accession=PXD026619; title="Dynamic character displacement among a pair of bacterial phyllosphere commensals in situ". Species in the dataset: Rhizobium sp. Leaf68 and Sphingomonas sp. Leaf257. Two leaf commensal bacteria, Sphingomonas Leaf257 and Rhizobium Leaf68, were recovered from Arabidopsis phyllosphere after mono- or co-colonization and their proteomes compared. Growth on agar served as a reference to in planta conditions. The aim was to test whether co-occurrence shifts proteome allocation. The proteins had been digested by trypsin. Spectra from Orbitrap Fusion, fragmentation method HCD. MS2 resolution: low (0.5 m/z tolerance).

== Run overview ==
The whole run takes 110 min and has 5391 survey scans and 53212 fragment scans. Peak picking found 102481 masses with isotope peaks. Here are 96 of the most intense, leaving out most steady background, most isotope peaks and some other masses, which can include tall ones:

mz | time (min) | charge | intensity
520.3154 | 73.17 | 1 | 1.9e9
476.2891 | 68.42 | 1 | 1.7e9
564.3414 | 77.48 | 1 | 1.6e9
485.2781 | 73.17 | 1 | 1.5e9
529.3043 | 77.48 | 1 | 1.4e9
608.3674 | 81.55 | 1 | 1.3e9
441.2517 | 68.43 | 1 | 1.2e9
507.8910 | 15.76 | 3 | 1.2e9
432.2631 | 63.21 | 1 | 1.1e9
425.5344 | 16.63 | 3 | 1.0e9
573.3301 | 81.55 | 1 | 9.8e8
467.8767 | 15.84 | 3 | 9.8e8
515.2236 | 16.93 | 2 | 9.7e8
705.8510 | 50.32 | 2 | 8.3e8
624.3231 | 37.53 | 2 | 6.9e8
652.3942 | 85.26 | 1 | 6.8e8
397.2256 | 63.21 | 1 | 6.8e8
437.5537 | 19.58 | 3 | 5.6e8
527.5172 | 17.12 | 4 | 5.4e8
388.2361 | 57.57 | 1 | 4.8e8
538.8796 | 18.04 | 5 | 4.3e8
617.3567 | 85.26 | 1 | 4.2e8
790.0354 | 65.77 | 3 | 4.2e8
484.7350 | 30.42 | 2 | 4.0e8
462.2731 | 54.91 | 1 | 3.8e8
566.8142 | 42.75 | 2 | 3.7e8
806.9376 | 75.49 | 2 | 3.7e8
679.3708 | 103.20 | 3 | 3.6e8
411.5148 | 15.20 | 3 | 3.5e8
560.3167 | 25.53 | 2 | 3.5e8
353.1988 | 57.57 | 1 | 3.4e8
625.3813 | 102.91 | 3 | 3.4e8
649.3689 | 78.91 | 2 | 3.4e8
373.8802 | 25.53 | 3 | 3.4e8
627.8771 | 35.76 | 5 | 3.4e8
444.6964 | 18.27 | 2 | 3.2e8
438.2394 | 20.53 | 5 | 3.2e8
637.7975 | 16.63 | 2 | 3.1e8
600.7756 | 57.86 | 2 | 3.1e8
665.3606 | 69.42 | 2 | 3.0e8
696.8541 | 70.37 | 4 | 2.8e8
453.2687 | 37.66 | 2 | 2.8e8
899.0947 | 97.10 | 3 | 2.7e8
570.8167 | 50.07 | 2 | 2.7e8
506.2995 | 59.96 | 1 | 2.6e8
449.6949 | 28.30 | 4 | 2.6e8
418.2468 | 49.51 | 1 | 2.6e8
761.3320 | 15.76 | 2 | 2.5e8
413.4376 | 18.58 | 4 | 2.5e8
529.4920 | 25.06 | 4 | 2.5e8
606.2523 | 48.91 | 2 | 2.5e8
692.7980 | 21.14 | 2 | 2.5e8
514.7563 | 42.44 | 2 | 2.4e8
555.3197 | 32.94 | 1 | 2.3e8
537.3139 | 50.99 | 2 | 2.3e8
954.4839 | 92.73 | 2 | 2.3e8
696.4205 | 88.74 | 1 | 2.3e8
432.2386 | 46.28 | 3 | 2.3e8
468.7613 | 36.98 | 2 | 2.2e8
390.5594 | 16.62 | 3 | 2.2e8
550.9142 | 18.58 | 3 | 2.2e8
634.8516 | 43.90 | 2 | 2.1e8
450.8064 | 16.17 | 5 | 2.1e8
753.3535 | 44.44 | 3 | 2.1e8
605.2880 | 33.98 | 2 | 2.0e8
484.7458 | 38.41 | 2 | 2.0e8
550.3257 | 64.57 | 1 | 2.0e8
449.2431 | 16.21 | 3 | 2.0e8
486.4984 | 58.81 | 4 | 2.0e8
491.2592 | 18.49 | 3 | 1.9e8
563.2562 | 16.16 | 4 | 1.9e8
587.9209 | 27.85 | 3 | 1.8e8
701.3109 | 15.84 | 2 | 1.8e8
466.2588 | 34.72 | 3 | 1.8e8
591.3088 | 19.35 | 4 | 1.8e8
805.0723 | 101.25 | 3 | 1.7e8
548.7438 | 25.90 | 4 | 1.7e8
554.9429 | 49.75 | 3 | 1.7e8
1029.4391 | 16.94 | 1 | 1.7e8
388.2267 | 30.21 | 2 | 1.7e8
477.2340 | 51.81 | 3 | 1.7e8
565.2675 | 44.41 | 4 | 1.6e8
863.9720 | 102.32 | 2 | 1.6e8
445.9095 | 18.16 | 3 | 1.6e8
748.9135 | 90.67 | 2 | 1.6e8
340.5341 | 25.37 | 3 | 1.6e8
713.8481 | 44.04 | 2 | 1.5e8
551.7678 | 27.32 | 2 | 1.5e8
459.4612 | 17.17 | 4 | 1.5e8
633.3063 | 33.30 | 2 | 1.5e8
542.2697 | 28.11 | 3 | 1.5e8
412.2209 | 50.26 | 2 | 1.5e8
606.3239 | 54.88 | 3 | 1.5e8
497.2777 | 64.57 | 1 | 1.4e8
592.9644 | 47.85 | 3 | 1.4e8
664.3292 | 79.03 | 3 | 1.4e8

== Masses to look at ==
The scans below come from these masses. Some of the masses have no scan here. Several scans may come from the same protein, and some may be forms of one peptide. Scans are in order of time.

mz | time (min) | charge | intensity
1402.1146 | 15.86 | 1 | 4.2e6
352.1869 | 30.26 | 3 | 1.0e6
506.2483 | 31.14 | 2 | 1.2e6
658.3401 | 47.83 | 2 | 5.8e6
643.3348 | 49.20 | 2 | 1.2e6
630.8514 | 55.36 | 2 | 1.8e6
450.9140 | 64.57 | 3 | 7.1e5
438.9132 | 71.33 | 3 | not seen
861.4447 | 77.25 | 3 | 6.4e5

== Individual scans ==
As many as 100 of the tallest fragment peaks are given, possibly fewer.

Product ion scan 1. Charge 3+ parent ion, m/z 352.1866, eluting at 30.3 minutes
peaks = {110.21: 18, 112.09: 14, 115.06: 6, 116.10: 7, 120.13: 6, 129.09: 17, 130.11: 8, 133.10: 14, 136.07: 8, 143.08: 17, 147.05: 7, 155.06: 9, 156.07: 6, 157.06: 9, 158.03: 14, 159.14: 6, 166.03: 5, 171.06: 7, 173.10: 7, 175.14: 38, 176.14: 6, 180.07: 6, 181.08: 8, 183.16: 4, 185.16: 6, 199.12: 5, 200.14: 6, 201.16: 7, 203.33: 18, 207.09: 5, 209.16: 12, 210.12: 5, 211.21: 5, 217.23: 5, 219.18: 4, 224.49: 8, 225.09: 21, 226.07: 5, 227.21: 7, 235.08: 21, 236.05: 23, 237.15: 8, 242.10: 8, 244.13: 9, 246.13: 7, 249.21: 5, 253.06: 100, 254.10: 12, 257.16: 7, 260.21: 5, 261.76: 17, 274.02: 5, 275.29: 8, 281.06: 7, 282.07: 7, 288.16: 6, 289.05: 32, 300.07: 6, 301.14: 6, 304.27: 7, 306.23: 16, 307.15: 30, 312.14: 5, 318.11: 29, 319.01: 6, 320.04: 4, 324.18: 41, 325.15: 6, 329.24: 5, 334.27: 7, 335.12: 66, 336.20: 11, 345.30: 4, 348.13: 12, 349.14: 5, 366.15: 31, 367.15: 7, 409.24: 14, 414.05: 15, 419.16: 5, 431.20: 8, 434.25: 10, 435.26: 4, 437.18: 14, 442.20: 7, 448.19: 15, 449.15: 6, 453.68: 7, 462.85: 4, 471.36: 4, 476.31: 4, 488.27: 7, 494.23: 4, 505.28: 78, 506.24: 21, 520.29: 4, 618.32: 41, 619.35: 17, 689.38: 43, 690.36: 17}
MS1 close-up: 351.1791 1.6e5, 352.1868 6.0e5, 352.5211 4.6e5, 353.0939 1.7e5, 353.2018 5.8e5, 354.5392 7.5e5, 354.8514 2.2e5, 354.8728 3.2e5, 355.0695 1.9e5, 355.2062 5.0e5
Peptide candidates:
1. IDHALGLC[Carbamidomethyl]R (confidence 0.98)
Source protein: 4-alpha-glucanotransferase (malQ, A0ABU5LKT6, Sphingomonas sanguinis)
Ions assigned:
157.06,y1-H2O
158.03,y1-NH3
175.14,y1
253.06,y4++
318.11,y2-NH3
335.12,y2
348.13,b3-H2O
366.15,b3
367.15,b3 13C
414.05,y7++
437.18,b4
448.19,y3
449.15,y3 13C
505.28,y4
506.24,y4 13C
618.32,y5
619.35,y5 13C
689.38,y6
690.36,y6 13C

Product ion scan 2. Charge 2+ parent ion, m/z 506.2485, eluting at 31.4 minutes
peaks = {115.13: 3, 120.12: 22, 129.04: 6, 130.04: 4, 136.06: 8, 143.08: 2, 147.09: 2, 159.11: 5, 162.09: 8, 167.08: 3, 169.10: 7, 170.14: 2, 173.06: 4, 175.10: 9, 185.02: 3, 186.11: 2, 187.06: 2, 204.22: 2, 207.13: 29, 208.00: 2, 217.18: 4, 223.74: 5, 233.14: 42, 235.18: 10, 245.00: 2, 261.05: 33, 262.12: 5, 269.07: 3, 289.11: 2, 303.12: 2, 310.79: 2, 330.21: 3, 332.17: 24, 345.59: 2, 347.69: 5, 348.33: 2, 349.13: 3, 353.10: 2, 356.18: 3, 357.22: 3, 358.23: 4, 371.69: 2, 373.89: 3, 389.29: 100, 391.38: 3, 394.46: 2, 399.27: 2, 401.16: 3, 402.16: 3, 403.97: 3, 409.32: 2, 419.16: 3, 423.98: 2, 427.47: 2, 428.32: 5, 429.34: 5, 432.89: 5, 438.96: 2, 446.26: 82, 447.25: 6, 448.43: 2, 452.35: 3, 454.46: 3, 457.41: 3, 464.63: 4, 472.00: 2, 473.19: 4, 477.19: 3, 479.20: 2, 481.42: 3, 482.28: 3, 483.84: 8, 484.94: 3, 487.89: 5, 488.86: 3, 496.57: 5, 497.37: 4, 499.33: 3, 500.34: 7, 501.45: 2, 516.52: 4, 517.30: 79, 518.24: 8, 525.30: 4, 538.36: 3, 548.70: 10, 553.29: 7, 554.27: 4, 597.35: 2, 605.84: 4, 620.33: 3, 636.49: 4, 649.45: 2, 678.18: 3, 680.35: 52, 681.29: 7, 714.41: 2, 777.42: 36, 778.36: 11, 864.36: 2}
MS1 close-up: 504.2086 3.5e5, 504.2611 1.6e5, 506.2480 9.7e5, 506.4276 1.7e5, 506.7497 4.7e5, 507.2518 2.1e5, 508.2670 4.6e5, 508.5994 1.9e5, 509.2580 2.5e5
Peptide candidates:
1. FSPYAPSSR (confidence 0.99)
Source protein: 4-alpha-glucanotransferase (malQ, A0ABU5LKT6, Sphingomonas sanguinis)
Ions assigned:
136.06,Imm-Y
175.10,y1
207.13,a2
217.18,b2-H2O
235.18,b2
332.17,b3
349.13,y3
389.29,y7++
446.26,y4
447.25,y4 13C
477.19,b4-H2O
499.33,y5-H2O
517.30,y5
518.24,y5 13C
680.35,y6
681.29,y6 13C
777.42,y7
778.36,y7 13C

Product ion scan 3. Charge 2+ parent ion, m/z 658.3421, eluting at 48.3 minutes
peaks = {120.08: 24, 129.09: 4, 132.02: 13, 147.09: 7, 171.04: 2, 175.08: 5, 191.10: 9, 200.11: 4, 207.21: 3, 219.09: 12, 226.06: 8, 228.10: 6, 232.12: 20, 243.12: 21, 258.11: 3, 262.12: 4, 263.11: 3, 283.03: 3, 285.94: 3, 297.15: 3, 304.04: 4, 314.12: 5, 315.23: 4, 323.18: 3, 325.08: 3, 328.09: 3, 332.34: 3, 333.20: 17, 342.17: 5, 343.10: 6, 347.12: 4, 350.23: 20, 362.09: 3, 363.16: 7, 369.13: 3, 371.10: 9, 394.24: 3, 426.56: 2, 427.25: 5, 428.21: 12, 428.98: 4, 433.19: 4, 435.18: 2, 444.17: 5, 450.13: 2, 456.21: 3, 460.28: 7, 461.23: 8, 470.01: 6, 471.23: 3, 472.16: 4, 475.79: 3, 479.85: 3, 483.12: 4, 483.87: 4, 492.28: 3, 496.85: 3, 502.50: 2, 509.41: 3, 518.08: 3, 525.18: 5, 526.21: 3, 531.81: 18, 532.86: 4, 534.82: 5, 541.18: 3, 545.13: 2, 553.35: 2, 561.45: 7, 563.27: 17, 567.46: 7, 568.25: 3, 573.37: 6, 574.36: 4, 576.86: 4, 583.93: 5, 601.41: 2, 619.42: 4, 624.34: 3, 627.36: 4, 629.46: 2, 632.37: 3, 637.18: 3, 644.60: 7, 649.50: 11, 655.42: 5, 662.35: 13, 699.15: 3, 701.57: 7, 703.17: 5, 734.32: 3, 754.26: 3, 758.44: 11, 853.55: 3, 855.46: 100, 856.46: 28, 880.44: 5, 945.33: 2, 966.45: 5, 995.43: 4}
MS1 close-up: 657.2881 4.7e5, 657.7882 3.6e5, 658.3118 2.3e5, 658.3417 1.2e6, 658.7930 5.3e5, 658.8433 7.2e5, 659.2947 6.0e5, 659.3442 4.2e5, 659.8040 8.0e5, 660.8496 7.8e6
Peptide candidates:
1. FANQPGGAILDGR (confidence 0.99)
Source protein: Cytidylate kinase (cmk, A0A147J652, Sphingomonas sanguinis)
Ions assigned:
175.08,y1
191.10,a2
219.09,b2
232.12,y2
333.20,b3
347.12,y3
428.21,y9++
444.17,b4-NH3
460.28,y4
461.23,b4
541.18,b5-NH3
573.37,y5
627.36,y6-NH3
649.50,precursor-H2O++
758.44,y8
855.46,y9
856.46,b9

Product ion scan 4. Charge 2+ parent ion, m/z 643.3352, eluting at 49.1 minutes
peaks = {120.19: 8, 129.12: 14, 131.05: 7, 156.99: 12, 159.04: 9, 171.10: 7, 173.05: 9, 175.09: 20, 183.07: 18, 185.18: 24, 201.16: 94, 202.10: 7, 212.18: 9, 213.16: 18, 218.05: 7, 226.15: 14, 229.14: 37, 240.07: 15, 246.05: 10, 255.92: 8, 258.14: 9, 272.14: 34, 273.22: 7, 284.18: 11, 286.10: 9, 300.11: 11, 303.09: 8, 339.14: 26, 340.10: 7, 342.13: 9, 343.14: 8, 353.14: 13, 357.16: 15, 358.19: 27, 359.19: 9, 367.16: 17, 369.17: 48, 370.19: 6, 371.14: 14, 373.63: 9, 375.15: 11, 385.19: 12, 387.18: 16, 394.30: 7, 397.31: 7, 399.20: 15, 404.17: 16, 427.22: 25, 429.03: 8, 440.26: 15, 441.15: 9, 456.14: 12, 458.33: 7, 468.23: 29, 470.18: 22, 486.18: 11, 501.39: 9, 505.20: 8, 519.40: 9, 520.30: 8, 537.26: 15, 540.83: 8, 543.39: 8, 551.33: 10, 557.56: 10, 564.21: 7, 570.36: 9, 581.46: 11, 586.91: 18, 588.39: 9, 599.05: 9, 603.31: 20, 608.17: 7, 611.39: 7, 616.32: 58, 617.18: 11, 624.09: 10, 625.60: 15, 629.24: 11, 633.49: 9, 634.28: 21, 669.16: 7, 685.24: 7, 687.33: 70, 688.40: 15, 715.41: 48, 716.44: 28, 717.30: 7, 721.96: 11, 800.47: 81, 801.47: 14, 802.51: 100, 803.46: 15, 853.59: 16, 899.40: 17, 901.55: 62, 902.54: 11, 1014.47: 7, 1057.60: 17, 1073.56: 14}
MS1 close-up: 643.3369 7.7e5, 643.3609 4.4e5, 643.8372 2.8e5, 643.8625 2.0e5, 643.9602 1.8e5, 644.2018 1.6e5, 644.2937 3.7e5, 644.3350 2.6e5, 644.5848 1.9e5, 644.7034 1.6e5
Peptide candidates:
1. DIGTVIAPDADAK (confidence 0.99)
Source protein: Cytidylate kinase (cmk, A0A147J652, Sphingomonas sanguinis)
Ions assigned:
129.12,y1-H2O
201.16,a2
218.05,y2
229.14,b2
258.14,a3
286.10,b3
369.17,b4-H2O
387.18,b4
404.17,y4
458.33,a5
468.23,b5-H2O
486.18,b5
519.40,y5
616.32,y6
617.18,y6 13C
634.28,precursor-H2O++
687.33,y7
688.40,y7 13C
800.47,y8
801.47,y8 13C
899.40,y9
1057.60,y11

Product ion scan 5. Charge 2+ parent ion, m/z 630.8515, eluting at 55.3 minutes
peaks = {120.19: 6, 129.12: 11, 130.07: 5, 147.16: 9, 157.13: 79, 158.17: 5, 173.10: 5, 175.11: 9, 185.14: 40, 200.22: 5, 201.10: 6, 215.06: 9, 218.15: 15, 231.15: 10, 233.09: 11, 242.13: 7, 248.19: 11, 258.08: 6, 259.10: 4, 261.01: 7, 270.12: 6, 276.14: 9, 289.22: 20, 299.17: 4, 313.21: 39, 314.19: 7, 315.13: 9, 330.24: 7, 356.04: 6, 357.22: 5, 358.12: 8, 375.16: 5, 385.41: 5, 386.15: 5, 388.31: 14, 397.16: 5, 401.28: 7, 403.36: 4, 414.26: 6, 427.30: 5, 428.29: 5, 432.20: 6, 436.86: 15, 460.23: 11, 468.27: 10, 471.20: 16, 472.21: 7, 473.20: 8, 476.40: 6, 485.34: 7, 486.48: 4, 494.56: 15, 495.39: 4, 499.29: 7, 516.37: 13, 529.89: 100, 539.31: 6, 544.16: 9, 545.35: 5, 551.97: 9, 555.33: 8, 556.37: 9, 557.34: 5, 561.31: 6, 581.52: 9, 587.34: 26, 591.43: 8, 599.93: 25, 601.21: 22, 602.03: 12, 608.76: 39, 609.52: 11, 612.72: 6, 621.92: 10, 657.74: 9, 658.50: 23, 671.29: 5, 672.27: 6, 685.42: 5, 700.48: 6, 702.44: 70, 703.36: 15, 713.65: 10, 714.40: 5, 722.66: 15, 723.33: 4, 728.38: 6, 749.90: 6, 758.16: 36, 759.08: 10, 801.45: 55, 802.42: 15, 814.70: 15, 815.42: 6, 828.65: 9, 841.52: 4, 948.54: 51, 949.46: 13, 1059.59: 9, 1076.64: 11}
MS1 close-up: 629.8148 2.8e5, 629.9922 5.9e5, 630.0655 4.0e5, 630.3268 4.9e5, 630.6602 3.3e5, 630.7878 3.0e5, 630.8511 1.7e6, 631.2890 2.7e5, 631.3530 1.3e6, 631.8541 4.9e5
Peptide candidates:
1. AIQFVDAQVAAK (confidence 0.99)
Source protein: Cytidylate kinase (cmk, A0A147J652, Sphingomonas sanguinis)
Ions assigned:
120.19,Imm-F
129.12,y1-H2O
147.16,y1
157.13,a2
185.14,b2
200.22,y2-H2O
201.10,y2-NH3
218.15,y2
289.22,y3
313.21,b3
388.31,y4
401.28,y8++
432.20,a4
460.23,b4
499.29,y5-NH3
516.37,y5
529.89,y10-H2O++
587.34,y6
621.92,precursor-H2O++
685.42,y7-NH3
702.44,y7
703.36,y7 13C
728.38,b7-NH3
801.45,y8
802.42,y8 13C
948.54,y9
949.46,y9 13C
1059.59,y10-NH3
1076.64,y10

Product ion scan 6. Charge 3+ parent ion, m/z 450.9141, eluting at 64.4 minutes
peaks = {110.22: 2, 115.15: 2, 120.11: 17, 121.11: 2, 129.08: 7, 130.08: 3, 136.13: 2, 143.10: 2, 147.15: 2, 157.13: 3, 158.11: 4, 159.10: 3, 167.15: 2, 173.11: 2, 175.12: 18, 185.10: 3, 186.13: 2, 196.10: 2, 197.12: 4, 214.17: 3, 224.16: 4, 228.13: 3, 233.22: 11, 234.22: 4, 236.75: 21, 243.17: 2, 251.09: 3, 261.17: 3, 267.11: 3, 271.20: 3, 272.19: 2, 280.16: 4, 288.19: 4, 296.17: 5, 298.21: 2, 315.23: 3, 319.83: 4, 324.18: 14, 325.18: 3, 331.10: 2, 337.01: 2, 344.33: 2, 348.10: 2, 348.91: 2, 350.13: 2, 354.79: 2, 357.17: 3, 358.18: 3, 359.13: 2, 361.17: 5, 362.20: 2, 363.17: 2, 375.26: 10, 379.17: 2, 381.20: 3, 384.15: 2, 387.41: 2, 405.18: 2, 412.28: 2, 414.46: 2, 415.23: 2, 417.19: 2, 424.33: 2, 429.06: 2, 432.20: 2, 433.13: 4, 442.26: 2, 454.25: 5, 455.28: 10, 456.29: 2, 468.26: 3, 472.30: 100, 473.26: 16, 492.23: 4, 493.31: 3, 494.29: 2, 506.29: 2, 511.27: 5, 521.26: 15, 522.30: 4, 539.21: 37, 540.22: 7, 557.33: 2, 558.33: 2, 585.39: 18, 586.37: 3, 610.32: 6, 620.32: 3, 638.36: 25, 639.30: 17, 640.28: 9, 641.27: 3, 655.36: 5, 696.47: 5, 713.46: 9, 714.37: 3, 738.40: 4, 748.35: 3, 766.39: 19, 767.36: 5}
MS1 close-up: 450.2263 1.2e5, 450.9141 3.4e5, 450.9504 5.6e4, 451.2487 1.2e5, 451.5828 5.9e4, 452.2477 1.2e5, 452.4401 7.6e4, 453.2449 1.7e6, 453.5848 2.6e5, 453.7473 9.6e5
Peptide candidates:
1. HWGSAVQIPSLR (confidence 0.99)
Source protein: 4-alpha-glucanotransferase (malQ, A0ABU5LKT6, Sphingomonas sanguinis)
Ions assigned:
175.12,y1
236.75,y4++
288.19,y2
296.17,a2
324.18,b2
363.17,b3-H2O
375.26,y3
381.20,b3
454.25,y4-H2O
455.28,y4-NH3
456.29,y4-NH3 13C
468.26,b4
472.30,y4
473.26,y4 13C
521.26,b5-H2O
522.30,b5-H2O 13C
539.21,b5
540.22,b5 13C
585.39,y5
586.37,y5 13C
638.36,b6
713.46,y6
714.37,y6 13C
766.39,b7
767.36,b7 13C

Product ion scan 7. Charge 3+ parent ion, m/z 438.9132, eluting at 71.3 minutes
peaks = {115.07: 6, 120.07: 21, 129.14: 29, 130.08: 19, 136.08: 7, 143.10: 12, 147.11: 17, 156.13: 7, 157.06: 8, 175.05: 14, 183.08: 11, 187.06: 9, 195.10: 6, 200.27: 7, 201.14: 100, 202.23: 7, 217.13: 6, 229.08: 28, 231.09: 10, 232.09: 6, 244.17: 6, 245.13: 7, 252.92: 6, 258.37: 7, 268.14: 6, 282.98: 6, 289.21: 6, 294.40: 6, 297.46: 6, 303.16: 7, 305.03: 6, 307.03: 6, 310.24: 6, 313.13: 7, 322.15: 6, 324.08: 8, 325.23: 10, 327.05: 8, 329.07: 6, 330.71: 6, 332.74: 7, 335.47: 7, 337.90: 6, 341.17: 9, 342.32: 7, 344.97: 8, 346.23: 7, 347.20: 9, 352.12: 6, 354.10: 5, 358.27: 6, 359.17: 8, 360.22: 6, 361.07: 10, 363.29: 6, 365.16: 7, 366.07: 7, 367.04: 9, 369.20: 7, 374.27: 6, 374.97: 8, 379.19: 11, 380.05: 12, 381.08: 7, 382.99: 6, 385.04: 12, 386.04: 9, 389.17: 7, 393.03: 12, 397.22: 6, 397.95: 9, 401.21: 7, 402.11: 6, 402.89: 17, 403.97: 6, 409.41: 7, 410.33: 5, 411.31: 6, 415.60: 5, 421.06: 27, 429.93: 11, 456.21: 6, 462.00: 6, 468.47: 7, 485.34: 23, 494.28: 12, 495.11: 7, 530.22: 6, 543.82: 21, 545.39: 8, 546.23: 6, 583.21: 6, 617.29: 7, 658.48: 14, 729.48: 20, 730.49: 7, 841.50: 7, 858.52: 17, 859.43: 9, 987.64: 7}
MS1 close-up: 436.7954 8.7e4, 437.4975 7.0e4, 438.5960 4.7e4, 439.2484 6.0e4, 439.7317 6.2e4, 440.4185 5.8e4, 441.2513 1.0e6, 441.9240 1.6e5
Peptide candidates: not identified

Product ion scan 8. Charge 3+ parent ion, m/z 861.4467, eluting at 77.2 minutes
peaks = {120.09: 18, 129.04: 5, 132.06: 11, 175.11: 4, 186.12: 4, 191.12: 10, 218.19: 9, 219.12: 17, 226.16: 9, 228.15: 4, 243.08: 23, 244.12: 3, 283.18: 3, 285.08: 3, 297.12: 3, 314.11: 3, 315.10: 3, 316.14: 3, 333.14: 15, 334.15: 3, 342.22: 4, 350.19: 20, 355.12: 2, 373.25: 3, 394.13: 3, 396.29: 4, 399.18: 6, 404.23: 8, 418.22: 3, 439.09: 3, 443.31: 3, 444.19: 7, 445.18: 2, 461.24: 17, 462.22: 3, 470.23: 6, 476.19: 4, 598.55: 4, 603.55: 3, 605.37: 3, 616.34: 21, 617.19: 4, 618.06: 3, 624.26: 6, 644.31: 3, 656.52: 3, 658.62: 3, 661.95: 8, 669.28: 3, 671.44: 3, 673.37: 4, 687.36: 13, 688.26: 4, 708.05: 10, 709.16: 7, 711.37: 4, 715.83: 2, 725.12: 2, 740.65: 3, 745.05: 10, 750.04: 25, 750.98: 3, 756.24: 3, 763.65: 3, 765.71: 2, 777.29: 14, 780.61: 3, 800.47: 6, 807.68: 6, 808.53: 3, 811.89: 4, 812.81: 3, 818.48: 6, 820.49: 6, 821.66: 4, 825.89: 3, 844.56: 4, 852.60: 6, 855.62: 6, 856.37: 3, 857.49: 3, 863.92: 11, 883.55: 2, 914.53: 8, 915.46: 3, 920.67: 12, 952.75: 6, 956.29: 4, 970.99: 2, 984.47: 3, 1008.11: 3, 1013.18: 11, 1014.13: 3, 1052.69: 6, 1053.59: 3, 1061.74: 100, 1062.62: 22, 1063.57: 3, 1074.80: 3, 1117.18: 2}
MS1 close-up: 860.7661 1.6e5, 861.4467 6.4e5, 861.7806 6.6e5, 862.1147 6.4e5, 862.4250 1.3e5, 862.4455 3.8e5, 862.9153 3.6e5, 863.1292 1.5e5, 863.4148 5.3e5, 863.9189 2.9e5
Against scan 3, the neutral mass is about 1266.65 Da heavier. The peaks in common include scan 3's b2 and b4. Shifted by that mass, divided by the ion's charge: scan 3's y9++ to 1061.74 (y22++ here).
Peptide candidates:
1. FANQPGGAILDGRDIGTVIAPDADAK (confidence 0.98)
Source protein: Cytidylate kinase (cmk, A0A147J652, Sphingomonas sanguinis)
Ions assigned:
120.09,Imm-F
191.12,a2
218.19,y2
219.12,b2
333.14,b3 or y3
404.23,y4
444.19,b4-NH3
445.18,b4-NH3 13C
461.24,b4
462.22,b4 13C
616.34,y6
617.19,y6 13C
687.36,y7
688.26,y7 13C
708.05,y22+++
750.04,y15++
800.47,y8
863.92,y17++
920.67,y18++
1013.18,y21++
1061.74,y22++

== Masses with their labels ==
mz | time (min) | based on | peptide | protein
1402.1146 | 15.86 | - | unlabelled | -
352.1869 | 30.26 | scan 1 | IDHALGLC[Carbamidomethyl]R | malQ
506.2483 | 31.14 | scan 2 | FSPYAPSSR | malQ
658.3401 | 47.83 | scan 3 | FANQPGGAILDGR | cmk
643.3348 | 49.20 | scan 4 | DIGTVIAPDADAK | cmk
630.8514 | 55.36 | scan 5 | AIQFVDAQVAAK | cmk
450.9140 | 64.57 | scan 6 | HWGSAVQIPSLR | malQ
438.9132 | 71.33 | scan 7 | unlabelled | -
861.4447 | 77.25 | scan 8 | FANQPGGAILDGRDIGTVIAPDADAK | cmk

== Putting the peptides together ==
- Scans 1, 2 and 6: 3 peptides of 4-alpha-glucanotransferase (malQ, A0ABU5LKT6, Sphingomonas sanguinis). These scans cover residues 122-133, 176-184 and 398-406 of its 628 residues.
- Scans 3, 4, 5 and 8: 4 peptides of Cytidylate kinase (cmk, A0A147J652, Sphingomonas sanguinis). These scans cover residues 100-125 and 197-208 of its 211 residues.